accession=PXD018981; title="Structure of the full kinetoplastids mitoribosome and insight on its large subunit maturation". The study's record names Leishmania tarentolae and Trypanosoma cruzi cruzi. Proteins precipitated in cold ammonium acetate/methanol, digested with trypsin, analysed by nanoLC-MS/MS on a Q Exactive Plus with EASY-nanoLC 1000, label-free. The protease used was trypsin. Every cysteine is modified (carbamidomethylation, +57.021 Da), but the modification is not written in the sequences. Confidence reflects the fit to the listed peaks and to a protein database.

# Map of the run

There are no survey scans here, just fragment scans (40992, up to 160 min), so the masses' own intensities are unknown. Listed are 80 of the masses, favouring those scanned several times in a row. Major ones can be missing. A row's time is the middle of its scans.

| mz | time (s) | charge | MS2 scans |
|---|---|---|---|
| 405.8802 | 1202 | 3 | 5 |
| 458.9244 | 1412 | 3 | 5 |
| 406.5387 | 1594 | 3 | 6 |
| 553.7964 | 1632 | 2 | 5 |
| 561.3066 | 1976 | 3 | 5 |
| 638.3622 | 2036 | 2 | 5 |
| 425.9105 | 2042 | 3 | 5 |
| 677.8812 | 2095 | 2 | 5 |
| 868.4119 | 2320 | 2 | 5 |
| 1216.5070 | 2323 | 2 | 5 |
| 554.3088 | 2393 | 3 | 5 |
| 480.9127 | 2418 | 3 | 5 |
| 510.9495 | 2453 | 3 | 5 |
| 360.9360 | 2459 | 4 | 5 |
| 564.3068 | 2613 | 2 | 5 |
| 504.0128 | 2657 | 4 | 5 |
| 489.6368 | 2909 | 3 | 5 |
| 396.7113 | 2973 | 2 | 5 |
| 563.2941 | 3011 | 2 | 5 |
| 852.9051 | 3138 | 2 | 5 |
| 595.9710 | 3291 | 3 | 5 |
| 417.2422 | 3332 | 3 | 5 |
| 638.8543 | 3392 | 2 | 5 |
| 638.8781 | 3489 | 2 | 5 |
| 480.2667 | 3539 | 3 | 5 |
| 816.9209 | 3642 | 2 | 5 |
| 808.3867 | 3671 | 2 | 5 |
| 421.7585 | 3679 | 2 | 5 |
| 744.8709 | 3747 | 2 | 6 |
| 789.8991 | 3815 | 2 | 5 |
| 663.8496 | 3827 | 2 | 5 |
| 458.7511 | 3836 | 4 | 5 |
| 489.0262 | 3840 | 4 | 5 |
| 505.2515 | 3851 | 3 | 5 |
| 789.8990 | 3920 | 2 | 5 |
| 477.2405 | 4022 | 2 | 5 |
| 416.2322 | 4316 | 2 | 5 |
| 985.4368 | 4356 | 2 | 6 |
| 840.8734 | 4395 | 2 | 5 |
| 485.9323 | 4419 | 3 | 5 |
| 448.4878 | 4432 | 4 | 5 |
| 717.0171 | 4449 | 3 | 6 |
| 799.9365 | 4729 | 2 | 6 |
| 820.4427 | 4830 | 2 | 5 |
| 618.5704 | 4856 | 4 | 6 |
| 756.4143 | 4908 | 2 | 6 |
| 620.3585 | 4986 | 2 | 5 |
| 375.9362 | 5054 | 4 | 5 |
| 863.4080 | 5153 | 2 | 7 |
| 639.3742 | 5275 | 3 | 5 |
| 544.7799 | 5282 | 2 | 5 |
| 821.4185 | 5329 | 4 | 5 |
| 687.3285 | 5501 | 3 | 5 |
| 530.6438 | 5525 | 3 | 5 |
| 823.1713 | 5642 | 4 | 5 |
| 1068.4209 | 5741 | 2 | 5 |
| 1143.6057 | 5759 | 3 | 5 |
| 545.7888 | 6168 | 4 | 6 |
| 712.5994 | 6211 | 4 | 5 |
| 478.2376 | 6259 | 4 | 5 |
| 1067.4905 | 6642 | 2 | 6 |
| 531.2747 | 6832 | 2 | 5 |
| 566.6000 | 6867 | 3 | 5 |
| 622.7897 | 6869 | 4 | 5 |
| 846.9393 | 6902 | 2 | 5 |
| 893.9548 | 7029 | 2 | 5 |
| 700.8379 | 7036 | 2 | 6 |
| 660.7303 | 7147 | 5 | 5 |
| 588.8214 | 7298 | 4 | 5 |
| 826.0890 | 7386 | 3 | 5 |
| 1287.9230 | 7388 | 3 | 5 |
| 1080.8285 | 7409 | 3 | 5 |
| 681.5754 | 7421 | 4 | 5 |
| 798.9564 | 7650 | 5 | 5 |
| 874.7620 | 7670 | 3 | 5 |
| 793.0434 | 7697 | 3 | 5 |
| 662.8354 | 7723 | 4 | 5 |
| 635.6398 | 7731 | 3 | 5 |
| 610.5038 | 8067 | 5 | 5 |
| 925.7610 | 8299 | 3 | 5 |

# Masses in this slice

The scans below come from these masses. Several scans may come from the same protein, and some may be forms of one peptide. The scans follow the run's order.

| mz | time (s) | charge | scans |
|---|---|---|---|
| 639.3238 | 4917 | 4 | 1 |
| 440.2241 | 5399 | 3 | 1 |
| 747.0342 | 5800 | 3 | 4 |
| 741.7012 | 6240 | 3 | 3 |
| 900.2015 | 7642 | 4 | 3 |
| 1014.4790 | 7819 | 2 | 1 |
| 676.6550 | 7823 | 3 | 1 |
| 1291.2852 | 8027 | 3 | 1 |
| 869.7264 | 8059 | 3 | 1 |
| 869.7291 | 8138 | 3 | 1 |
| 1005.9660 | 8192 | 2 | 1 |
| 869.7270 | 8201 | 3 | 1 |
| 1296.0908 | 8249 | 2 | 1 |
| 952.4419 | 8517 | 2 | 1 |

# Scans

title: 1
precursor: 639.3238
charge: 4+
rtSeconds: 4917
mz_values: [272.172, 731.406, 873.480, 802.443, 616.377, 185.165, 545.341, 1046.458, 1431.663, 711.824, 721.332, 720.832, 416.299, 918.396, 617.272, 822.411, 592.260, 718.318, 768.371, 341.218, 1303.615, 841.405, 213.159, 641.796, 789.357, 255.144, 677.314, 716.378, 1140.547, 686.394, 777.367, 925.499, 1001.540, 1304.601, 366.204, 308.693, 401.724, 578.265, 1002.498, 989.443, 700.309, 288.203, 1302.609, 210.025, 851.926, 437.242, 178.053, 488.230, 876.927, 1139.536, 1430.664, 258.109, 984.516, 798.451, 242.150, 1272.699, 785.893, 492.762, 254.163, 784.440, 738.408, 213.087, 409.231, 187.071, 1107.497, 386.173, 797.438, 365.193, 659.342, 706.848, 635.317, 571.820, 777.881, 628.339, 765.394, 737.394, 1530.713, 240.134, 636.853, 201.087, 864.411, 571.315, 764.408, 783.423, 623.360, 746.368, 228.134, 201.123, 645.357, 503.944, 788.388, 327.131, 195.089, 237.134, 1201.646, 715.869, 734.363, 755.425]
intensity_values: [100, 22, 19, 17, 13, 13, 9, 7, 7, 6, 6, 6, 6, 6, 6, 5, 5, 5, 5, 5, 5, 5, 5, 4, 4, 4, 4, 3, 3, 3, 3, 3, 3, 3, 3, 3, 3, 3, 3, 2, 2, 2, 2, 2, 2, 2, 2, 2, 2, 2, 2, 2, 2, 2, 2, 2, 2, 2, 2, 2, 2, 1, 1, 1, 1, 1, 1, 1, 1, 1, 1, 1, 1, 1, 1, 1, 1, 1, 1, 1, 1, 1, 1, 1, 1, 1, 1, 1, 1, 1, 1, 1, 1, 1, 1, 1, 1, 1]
Assignments: 288.203 [y_2 +LR], 416.299 [y_3 +K], 545.341 [y_4 +E], 616.377 [y_5 +A], 308.693 [y_5++], 731.406 [y_6 +D], 366.204 [y_6++], 802.443 [y_7 +A], 401.724 [y_7++], 873.480 [y_8 +A], 437.242 [y_8++], 1001.540 [y_9 +Q], 1201.646 [y_11 +SL], 1272.699 [y_12 +A], 636.853 [y_12++], 783.423 [y_15++ +GHV], 488.230 [b_4], 617.272 [b_5 +E], 718.318 [b_6 +T], 789.357 [b_7 +A], 918.396 [b_8 +E], 989.443 [b_9 +A], 1046.458 [b_10 +G], 592.260 [b_11++ +H], 641.796 [b_12++ +V], 677.314 [b_13++ +A], 720.832 [b_14++ +S], 777.367 [b_15++ +L], 841.405 [b_16++ +Q], 876.927 [b_17++ +A], 784.440 [y_7-H2O], 984.516 [y_9-NH3], 492.762 [y_9-NH3++], 628.339 [y_12-NH3++], 700.309 [b_6-H2O], 386.173 [b_7-H2O++], 711.824 [b_14-H2O++], 768.371 [b_15-H2O++], 187.071 [int. AD], 195.089 [int. GH], 201.087 [int. AE], 201.123 [int. SL], 237.134 [int. HV], 242.150 [int. LQ], 258.109 [int. EAG], 365.193 [int. AGHV], 721.332 [b_14++ iso1]
ID: REMAETAEAGHVASLQAADAEKLR (confident, 99%)
From: Uncharacterized protein (LtaPh_2209500, A0A640KGX4)

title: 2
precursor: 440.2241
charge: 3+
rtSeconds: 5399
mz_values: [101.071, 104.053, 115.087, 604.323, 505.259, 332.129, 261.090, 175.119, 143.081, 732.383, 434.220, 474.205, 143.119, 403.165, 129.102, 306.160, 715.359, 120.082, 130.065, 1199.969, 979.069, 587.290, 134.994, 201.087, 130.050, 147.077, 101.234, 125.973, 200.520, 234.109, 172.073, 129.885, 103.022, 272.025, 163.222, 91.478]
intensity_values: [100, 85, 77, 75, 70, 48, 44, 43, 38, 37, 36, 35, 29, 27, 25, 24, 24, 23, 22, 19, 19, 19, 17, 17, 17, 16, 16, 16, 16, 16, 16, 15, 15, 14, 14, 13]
Assignments: 175.119 [y_1 +R], 306.160 [y_2 +M], 434.220 [y_3 +Q], 505.259 [y_4 +A], 604.323 [y_5 +V], 732.383 [y_6 +Q], 143.081 [b_2 +AA], 403.165 [b_4 +ME], 474.205 [b_5 +A], 587.290 [b_6 +I], 715.359 [y_6-NH3], 115.087 [a_2], 201.087 [int. EA], 261.090 [int. ME], 332.129 [int. AME], 101.071 [imm Q], 104.053 [imm M]
ID: AAMEAIQVAQMR (confident, 99%)
From: Uncharacterized protein (LtaPh_2209500, A0A640KGX4)

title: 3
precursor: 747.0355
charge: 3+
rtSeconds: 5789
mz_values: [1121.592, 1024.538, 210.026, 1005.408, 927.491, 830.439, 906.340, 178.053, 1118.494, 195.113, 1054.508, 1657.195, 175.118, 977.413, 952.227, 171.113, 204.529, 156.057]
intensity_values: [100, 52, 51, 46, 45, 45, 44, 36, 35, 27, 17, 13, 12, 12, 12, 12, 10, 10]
Assignments: 175.118 [y_1 +R], 830.439 [y_8], 927.491 [y_9 +P], 1024.538 [y_10 +P], 1121.592 [y_11 +P], 906.340 [b_8], 1005.408 [b_9 +V], 1118.494 [b_10 +L], 977.413 [a_9], 171.113 [int. AV], 195.113 [int. PP]
ID: GSNHM(ox)EYAVLPPPPGLEATSR (fairly confident, 90%)
From: Uncharacterized protein (LtaPh_2209500, A0A640KGX4)

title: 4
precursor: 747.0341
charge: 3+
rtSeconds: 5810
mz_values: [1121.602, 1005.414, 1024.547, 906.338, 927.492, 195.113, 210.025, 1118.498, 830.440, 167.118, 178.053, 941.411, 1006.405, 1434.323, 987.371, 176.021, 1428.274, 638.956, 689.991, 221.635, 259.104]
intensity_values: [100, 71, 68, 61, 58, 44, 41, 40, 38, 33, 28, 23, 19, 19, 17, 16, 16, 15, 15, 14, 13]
The same precursor as scan 3 and at about the same time. Recurring here: scan 3's b_8, b_9, b_10, y_8, y_9, y_10 and y_11.
Assignments: 830.440 [y_8], 927.492 [y_9 +P], 1024.547 [y_10 +P], 1121.602 [y_11 +P], 259.104 [b_3 +GSN], 906.338 [b_8], 1005.414 [b_9 +V], 1118.498 [b_10 +L], 941.411 [b_9-CH4SO], 167.118 [int. PP-CO], 195.113 [int. PP]
ID: GSNHM(ox)EYAVLPPPPGLEATSR (fairly confident, 90%)
From: Uncharacterized protein (LtaPh_2209500, A0A640KGX4)

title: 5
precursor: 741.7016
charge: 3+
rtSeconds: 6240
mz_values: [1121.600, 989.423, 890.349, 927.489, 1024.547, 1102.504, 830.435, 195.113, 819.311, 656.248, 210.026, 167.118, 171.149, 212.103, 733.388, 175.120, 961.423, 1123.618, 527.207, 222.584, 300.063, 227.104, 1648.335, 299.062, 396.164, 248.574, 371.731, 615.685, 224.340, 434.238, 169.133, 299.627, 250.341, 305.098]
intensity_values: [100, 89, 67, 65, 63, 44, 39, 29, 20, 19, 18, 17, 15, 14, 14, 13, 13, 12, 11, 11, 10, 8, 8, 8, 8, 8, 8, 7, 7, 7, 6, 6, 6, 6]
Relative to scan 4, this peptide measures about 16.00 Da lighter. The peaks in common include scan 4's y_8, y_9, y_10 and y_11. Shifted by that mass: that scan's b_8 to 890.349, b_9 to 989.423, b_10 to 1102.504.
Assignments: 175.120 [y_1 +R], 434.238 [y_4 +ATS], 733.388 [y_7 +GLE], 830.435 [y_8 +P], 927.489 [y_9 +P], 1024.547 [y_10 +P], 1121.600 [y_11 +P], 396.164 [b_4], 527.207 [b_5 +M], 656.248 [b_6 +E], 819.311 [b_7 +Y], 890.349 [b_8 +A], 989.423 [b_9 +V], 1102.504 [b_10 +L], 961.423 [a_9], 167.118 [int. PP-CO], 195.113 [int. PP]
ID: GSNHMEYAVLPPPPGLEATSR (confident, 99%)
From: Uncharacterized protein (LtaPh_2209500, A0A640KGX4)

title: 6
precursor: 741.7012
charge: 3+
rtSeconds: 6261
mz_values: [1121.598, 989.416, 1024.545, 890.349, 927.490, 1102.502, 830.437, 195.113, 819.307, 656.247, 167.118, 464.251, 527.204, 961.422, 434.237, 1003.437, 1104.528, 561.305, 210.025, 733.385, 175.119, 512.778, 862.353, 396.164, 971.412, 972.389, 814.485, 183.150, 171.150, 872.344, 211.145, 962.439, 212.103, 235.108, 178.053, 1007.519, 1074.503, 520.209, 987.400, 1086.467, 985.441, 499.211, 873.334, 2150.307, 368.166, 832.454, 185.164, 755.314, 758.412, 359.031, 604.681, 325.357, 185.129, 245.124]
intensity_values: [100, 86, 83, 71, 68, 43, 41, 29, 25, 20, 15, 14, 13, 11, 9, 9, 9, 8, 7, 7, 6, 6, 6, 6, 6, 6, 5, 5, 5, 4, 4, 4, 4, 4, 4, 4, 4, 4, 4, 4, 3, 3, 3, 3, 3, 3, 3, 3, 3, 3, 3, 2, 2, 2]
Same precursor as scan 5 and at about the same time. Recurring here: scan 5's b_10, y_1, y_4, y_7, y_8, y_9, y_10 and y_11.
Assignments: 175.119 [y_1 +R], 434.237 [y_4 +ATS], 733.385 [y_7 +GLE], 830.437 [y_8 +P], 927.490 [y_9 +P], 464.251 [y_9++], 1024.545 [y_10 +P], 512.778 [y_10++], 1121.598 [y_11 +P], 561.305 [y_11++], 396.164 [b_4], 527.204 [b_5 +M], 656.247 [b_6 +E], 819.307 [b_7 +Y], 890.349 [b_8 +A], 989.416 [b_9 +V], 1102.502 [b_10 +L], 245.124 [y_2-NH3], 1007.519 [y_10-NH3], 872.344 [b_8-H2O], 971.412 [b_9-H2O], 972.389 [b_9-NH3], 368.166 [a_4], 499.211 [a_5], 862.353 [a_8], 961.422 [a_9], 1074.503 [a_10], 167.118 [int. PP-CO], 183.150 [int. LP-CO], 195.113 [int. PP], 211.145 [int. LP], 235.108 [int. YA]
ID: GSNHMEYAVLPPPPGLEATSR (confident, 99%)
From: Uncharacterized protein (LtaPh_2209500, A0A640KGX4)

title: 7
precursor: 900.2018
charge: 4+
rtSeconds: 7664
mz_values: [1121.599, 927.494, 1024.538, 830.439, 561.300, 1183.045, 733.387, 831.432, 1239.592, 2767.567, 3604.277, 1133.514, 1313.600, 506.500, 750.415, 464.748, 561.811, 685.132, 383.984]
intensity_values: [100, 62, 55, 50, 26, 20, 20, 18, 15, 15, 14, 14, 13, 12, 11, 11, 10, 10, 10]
Compared with scan 5, the neutral mass is about 1374.70 Da heavier. Shared peaks include scan 5's y_7, y_8, y_9, y_10 and y_11.
Assignments: 733.387 [y_7], 830.439 [y_8 +P], 927.494 [y_9 +P], 1024.538 [y_10 +P], 1121.599 [y_11 +P], 561.300 [y_11++]
ID: YATELCTVLPARGSNHMEYAVLPPPPGLEATSR (tentative, 60%)
From: Uncharacterized protein (LtaPh_2209500, A0A640KGX4), if the peptide is right

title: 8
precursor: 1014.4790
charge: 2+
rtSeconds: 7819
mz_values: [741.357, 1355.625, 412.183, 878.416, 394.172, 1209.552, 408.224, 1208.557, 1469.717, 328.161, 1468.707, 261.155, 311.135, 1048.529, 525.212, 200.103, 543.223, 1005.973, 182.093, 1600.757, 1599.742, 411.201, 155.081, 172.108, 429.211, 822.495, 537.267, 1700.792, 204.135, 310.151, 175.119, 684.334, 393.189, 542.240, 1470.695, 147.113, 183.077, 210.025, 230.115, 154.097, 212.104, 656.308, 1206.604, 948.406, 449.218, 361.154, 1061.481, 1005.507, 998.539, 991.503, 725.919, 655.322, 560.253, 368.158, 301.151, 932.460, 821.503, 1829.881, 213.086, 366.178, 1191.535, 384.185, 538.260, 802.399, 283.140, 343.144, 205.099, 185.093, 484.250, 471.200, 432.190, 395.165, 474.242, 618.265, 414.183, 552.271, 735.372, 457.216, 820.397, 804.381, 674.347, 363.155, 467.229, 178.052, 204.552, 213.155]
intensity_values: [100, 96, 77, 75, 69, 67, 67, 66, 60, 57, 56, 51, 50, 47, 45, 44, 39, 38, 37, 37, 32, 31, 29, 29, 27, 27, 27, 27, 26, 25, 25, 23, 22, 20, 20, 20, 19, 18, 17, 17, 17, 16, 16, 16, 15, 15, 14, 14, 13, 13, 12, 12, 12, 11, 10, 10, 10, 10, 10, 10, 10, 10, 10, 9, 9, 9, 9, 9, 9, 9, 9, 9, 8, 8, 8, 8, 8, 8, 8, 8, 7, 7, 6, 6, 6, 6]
Assignments: 147.113 [y_1 +K], 204.135 [y_2 +G], 261.155 [y_3 +G], 408.224 [y_4 +F], 537.267 [y_5 +E], 684.334 [y_6 +F], 741.357 [y_7 +G], 878.416 [y_8 +H], 991.503 [y_9 +I], 1048.529 [y_10 +G], 1208.557 [y_11 +C], 1355.625 [y_12 +F], 1468.707 [y_13 +L], 1599.742 [y_14 +M], 1700.792 [y_15 +T], 200.103 [b_2 +QA], 328.161 [b_3 +Q], 429.211 [b_4 +T], 560.253 [b_5 +M], 820.397 [b_7 +LF], 1191.535 [y_11-NH3], 182.093 [b_2-H2O], 183.077 [b_2-NH3], 310.151 [b_3-H2O], 311.135 [b_3-NH3], 411.201 [b_4-H2O], 412.183 [b_4-NH3], 542.240 [b_5-H2O], 543.223 [b_5-NH3], 655.322 [b_6-H2O], 656.308 [b_6-NH3], 802.399 [b_7-H2O], 172.108 [a_2], 1005.973 [parent-NH3++], 205.099 [int. GF], 212.104 [int. QT-H2O], 230.115 [int. QT], 283.140 [int. AQT-H2O], 301.151 [int. AQT], 343.144 [int. QTM-H2O], 361.154 [int. QTM], 432.190 [int. AQTM], 471.200 [int. HGFE], 474.242 [int. QTML], 1209.552 [y_11 iso1], 1469.717 [y_13 iso1], 1600.757 [y_14 iso1]
ID: QAQTMLFCGIHGFEFGGK (confident, 99%)
From: Uncharacterized protein (LtaPh_2209500, A0A640KGX4)

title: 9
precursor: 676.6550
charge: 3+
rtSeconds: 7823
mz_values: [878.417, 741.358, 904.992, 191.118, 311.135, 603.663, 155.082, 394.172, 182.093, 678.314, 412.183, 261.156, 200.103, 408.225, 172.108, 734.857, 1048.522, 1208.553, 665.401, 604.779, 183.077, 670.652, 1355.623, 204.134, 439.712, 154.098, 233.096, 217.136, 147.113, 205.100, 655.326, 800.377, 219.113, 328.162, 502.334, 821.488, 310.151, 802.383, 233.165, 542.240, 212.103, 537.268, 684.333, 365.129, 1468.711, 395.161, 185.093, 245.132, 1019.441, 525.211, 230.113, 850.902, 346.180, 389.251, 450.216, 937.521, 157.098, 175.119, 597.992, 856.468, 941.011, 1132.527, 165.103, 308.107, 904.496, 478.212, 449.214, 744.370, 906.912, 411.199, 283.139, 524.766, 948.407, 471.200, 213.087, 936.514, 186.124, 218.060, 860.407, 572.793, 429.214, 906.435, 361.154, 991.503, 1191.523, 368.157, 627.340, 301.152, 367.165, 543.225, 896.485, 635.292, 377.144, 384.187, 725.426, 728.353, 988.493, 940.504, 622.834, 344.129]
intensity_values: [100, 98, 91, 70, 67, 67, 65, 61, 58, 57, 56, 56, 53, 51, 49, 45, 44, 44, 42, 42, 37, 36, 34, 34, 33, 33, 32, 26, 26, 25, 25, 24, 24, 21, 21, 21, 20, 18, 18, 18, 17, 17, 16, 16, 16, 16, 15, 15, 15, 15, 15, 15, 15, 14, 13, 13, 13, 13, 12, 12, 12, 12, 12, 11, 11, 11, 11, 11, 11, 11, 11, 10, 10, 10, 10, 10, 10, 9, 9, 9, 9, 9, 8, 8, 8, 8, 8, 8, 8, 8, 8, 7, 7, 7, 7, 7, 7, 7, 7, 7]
The same neutral mass as scan 8, in a different charge state and at about the same time. Recurring here: scan 8's y_6, y_7, y_8, y_9, y_10, y_11, y_12 and y_13.
Assignments: 147.113 [y_1 +K], 204.134 [y_2 +G], 261.156 [y_3 +G], 408.225 [y_4 +F], 537.268 [y_5 +E], 684.333 [y_6 +F], 741.358 [y_7 +G], 878.417 [y_8 +H], 439.712 [y_8++], 991.503 [y_9 +I], 1048.522 [y_10 +G], 524.766 [y_10++], 1208.553 [y_11 +C], 604.779 [y_11++], 1355.623 [y_12 +F], 678.314 [y_12++], 1468.711 [y_13 +L], 734.857 [y_13++], 800.377 [y_14++ +M], 850.902 [y_15++ +T], 200.103 [b_2 +QA], 328.162 [b_3 +Q], 429.214 [b_4 +T], 186.124 [y_2-H2O], 860.407 [y_8-H2O], 1191.523 [y_11-NH3], 182.093 [b_2-H2O], 183.077 [b_2-NH3], 310.151 [b_3-H2O], 311.135 [b_3-NH3], 411.199 [b_4-H2O], 412.183 [b_4-NH3], 542.240 [b_5-H2O], 543.225 [b_5-NH3], 655.326 [b_6-H2O], 1019.441 [b_9-H2O], 1132.527 [b_10-H2O], 635.292 [b_11-H2O++], 172.108 [a_2], 670.652 [parent-H2O+++], 205.100 [int. TM-CO], 212.103 [int. QT-H2O], 217.136 [int. ML-CO], 218.060 [int. CG], 230.113 [int. QT], 233.096 [int. TM], 245.132 [int. ML], 283.139 [int. AQT-H2O], 301.152 [int. AQT], 308.107 [int. FC], 346.180 [int. TML], 361.154 [int. QTM], 365.129 [int. FCG], 471.200 [int. HGFE], 478.212 [int. LFCG]
ID: QAQTMLFCGIHGFEFGGK (confident, 99%)
From: Uncharacterized protein (LtaPh_2209500, A0A640KGX4)
Looks chimeric with: FAPFDRVEKDGVYILTR (3+), giving 175.119 [y_1], 219.113 [b_2], 389.251 [y_3], 502.334 [y_4], 665.401 [y_5], 821.488 [y_7], 936.514 [y_8]

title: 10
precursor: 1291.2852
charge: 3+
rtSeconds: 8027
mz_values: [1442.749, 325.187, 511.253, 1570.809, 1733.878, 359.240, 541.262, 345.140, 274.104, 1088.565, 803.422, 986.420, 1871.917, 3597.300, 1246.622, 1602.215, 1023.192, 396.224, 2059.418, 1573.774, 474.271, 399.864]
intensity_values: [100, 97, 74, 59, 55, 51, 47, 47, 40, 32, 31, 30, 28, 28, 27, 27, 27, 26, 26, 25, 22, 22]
Assignments: 359.240 [y_3 +ALR], 474.271 [y_4 +D], 803.422 [y_7 +TVE], 1088.565 [y_10 +ADV], 1246.622 [y_12 +SA], 1442.749 [y_14 +PV], 1570.809 [y_16 +GA], 1733.878 [y_17 +Y], 274.104 [b_3 +DTG], 345.140 [b_4 +A], 541.262 [b_6 +PV], 325.187 [int. PVQ], 396.224 [int. APVQ], 511.253 [int. PVQAD]
ID: DTGAPVQADCTVDGTGALASLHYGAPVSAADVTVEDALR selected as M+1 (leaning, 80%) or DTGAPVQ(deam)ADCTVDGTGALASLHYGAPVSAADVTVEDALR (doubtful, 5%)
The extra dalton could be deamidation or an isotope peak.
From: Uncharacterized protein (LtaPh_2209500, A0A640KGX4)

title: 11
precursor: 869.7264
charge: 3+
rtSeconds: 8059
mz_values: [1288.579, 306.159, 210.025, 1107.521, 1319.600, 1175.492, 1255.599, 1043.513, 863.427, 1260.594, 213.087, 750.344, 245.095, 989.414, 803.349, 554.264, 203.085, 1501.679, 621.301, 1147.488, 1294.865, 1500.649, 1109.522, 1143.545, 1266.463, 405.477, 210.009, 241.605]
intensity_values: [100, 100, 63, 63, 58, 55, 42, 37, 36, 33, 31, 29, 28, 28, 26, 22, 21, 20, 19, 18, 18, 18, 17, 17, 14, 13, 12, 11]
Assignments: 306.159 [y_2 +MR], 621.301 [y_5 +VTD], 750.344 [y_6 +E], 863.427 [y_7 +L], 1107.521 [y_9 +PM(ox)], 554.264 [y_9++], 1319.600 [y_11 +PD], 203.085 [b_2 +AM], 989.414 [b_8], 1175.492 [b_9 +W], 1288.579 [b_10 +L], 1500.649 [b_12 +PD], 1043.513 [y_9-CH4SO], 1255.599 [y_11-CH4SO], 213.087 [int. PD], 245.095 [int. PM(ox)]
ID: AMAEERDWWLPDPM(ox)LEVTDMR (confident, 99%)
From: Uncharacterized protein (LtaPh_2209500, A0A640KGX4)

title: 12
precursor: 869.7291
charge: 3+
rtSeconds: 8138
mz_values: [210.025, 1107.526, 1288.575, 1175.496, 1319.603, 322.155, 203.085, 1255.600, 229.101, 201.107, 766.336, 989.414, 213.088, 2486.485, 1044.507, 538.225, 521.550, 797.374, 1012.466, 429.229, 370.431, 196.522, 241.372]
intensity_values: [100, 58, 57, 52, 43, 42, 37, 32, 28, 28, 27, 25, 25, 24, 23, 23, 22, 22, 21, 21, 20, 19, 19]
Same precursor as scan 11. A modification may sit on another residue here, which would move the fragments between the two sites. The peaks in common include scan 11's b_2, b_8, b_9, b_10, y_9 and y_11.
Assignments: 322.155 [y_2 +M(ox)R], 538.225 [y_4 +TD], 766.336 [y_6 +EV], 1107.526 [y_9 +PML], 1319.603 [y_11 +PD], 203.085 [b_2 +AM], 989.414 [b_8], 1175.496 [b_9 +W], 1288.575 [b_10 +L], 1255.600 [y_11-CH4SO], 201.107 [int. PM-CO], 213.088 [int. PD], 229.101 [int. PM]
ID: AMAEERDWWLPDPMLEVTDM(ox)R (fairly confident, 90%)
From: Uncharacterized protein (LtaPh_2209500, A0A640KGX4)

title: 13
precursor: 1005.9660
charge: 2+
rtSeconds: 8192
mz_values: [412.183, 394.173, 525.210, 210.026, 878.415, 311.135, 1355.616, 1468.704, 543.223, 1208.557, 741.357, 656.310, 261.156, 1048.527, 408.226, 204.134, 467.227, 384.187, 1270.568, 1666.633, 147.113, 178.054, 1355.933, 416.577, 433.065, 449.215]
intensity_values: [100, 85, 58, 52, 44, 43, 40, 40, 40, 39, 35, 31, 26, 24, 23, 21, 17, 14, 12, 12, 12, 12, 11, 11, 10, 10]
Compared with scan 9, the neutral mass is about 17.03 Da lighter. Shared peaks include scan 9's y_3, y_4, y_7, y_8, y_10, y_11, y_12 and y_13. Shifted by that mass: that scan's b_3 to 311.135, b_4 to 412.183.
Assignments: 147.113 [y_1 +K], 204.134 [y_2 +G], 261.156 [y_3 +G], 408.226 [y_4 +F], 741.357 [y_7 +GFE], 878.415 [y_8 +H], 1048.527 [y_10 +GI], 1208.557 [y_11 +C], 1355.616 [y_12 +F], 1468.704 [y_13 +L], 311.135 [b_3 +(pyro)-QAQ], 412.183 [b_4 +T], 543.223 [b_5 +M], 656.310 [b_6 +L], 1270.568 [b_11], 394.173 [b_4-H2O], 525.210 [b_5-H2O], 384.187 [a_4]
ID: (pyro)-QAQTMLFCGIHGFEFGGK (confident, 99%)
From: Uncharacterized protein (LtaPh_2209500, A0A640KGX4)

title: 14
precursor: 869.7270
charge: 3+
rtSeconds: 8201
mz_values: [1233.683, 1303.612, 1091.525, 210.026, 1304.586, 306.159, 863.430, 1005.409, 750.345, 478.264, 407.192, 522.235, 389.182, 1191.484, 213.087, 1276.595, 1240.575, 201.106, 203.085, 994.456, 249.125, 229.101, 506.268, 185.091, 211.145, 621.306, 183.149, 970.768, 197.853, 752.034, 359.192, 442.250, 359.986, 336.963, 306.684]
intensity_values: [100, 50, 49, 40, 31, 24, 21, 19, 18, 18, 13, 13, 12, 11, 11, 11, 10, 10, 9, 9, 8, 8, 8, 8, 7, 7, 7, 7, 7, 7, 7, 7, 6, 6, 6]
The same precursor as scan 11, but 2 min later. A modification may sit on another residue here, which would move the fragments between the two sites. Recurring here: scan 11's y_2, y_5, y_6 and y_7.
Assignments: 306.159 [y_2 +MR], 522.235 [y_4 +TD], 621.306 [y_5 +V], 750.345 [y_6 +E], 863.430 [y_7 +L], 1091.525 [y_9 +PM], 1303.612 [y_11 +PD], 1005.409 [b_8], 1191.484 [b_9 +W], 1304.586 [b_10 +L], 1240.575 [b_10-CH4SO], 183.149 [int. LP-CO], 185.091 [int. PD-CO], 201.106 [int. PM-CO], 211.145 [int. LP], 213.087 [int. PD], 229.101 [int. PM]
ID: AM(ox)AEERDWWLPDPMLEVTDMR (fairly confident, 90%) or AMAEERDW(ox)WLPDPMLEVTDMR (doubtful, 5%)
The site of the modification is ambiguous.
From: Uncharacterized protein (LtaPh_2209500, A0A640KGX4)

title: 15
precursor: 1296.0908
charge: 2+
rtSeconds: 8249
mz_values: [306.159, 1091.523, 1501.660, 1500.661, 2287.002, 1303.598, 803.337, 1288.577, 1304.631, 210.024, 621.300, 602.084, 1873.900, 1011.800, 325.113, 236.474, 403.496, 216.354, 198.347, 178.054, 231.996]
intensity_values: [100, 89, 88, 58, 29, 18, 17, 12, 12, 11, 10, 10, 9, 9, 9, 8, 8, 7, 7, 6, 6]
Relative to scan 11, this peptide measures about 15.99 Da lighter. Shared peaks include scan 11's b_10, b_12, y_2 and y_5. Shifted by that mass: scan 11's y_9 to 1091.523, y_11 to 1303.598.
Assignments: 306.159 [y_2 +MR], 621.300 [y_5 +VTD], 1091.523 [y_9], 1303.598 [y_11 +PD], 803.337 [b_7], 1288.577 [b_10 +WWL], 1500.661 [b_12 +PD], 1501.660 [b_12 iso1]
ID: AMAEERDWWLPDPMLEVTDMR (fairly confident, 90%)
From: Uncharacterized protein (LtaPh_2209500, A0A640KGX4)

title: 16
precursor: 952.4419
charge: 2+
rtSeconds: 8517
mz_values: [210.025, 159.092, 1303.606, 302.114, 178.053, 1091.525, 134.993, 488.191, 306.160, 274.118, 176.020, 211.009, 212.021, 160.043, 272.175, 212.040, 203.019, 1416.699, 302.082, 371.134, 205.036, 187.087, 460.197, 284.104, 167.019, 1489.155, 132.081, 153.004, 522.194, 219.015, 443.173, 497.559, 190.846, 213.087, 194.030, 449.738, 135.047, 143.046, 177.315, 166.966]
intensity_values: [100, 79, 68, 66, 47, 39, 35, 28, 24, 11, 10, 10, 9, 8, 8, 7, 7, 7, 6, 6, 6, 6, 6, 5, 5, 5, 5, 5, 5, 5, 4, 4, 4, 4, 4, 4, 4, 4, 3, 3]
Relative to scan 15, the neutral mass is about 687.30 Da lighter. Shared peaks include scan 15's y_2, y_9 and y_11.
Assignments: 306.160 [y_2 +MR], 1091.525 [y_9], 1303.606 [y_11 +PD], 1416.699 [y_12 +L], 302.114 [b_2 +DW], 488.191 [b_3 +W], 284.104 [b_2-H2O], 274.118 [a_2], 460.197 [a_3], 213.087 [int. PD], 159.092 [imm W]
ID: DWWLPDPMLEVTDMR (fairly confident, 90%)
From: Uncharacterized protein (LtaPh_2209500, A0A640KGX4)

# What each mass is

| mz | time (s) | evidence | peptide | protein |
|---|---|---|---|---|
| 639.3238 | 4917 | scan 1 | REMAETAEAGHVASLQAADAEKLR | Uncharacterized protein (A0A640KGX4) |
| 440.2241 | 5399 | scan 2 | AAMEAIQVAQMR | Uncharacterized protein (A0A640KGX4) |
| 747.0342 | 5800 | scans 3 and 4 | GSNHM(ox)EYAVLPPPPGLEATSR | Uncharacterized protein (A0A640KGX4) |
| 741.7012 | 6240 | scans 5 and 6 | GSNHMEYAVLPPPPGLEATSR | Uncharacterized protein (A0A640KGX4) |
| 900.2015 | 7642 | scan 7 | YATELCTVLPARGSNHMEYAVLPPPPGLEATSR (uncertain) | Uncharacterized protein (A0A640KGX4), if the peptide is right |
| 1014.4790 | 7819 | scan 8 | QAQTMLFCGIHGFEFGGK | Uncharacterized protein (A0A640KGX4) |
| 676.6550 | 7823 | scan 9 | QAQTMLFCGIHGFEFGGK | Uncharacterized protein (A0A640KGX4) |
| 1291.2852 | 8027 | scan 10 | DTGAPVQADCTVDGTGALASLHYGAPVSAADVTVEDALR selected as M+1 (uncertain) | Uncharacterized protein (A0A640KGX4) |
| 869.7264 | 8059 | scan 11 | AMAEERDWWLPDPM(ox)LEVTDMR | Uncharacterized protein (A0A640KGX4) |
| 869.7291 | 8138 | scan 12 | AMAEERDWWLPDPMLEVTDM(ox)R | Uncharacterized protein (A0A640KGX4) |
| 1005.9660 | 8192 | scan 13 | (pyro)-QAQTMLFCGIHGFEFGGK | Uncharacterized protein (A0A640KGX4) |
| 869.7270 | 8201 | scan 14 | AM(ox)AEERDWWLPDPMLEVTDMR (site uncertain) | Uncharacterized protein (A0A640KGX4) |
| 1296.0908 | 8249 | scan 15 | AMAEERDWWLPDPMLEVTDMR | Uncharacterized protein (A0A640KGX4) |
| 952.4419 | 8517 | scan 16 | DWWLPDPMLEVTDMR | Uncharacterized protein (A0A640KGX4) |

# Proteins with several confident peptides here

- Scans 1, 2, 3, 4, 5, 6, 8, 9, 10, 11, 12, 13, 14, 15 and 16: 7 peptides of Uncharacterized protein (LtaPh_2209500, A0A640KGX4). These scans cover residues 971-991, 1023-1094, 1109-1126 and 1140-1163 of its 1214 residues. Scan 7 may belong here too.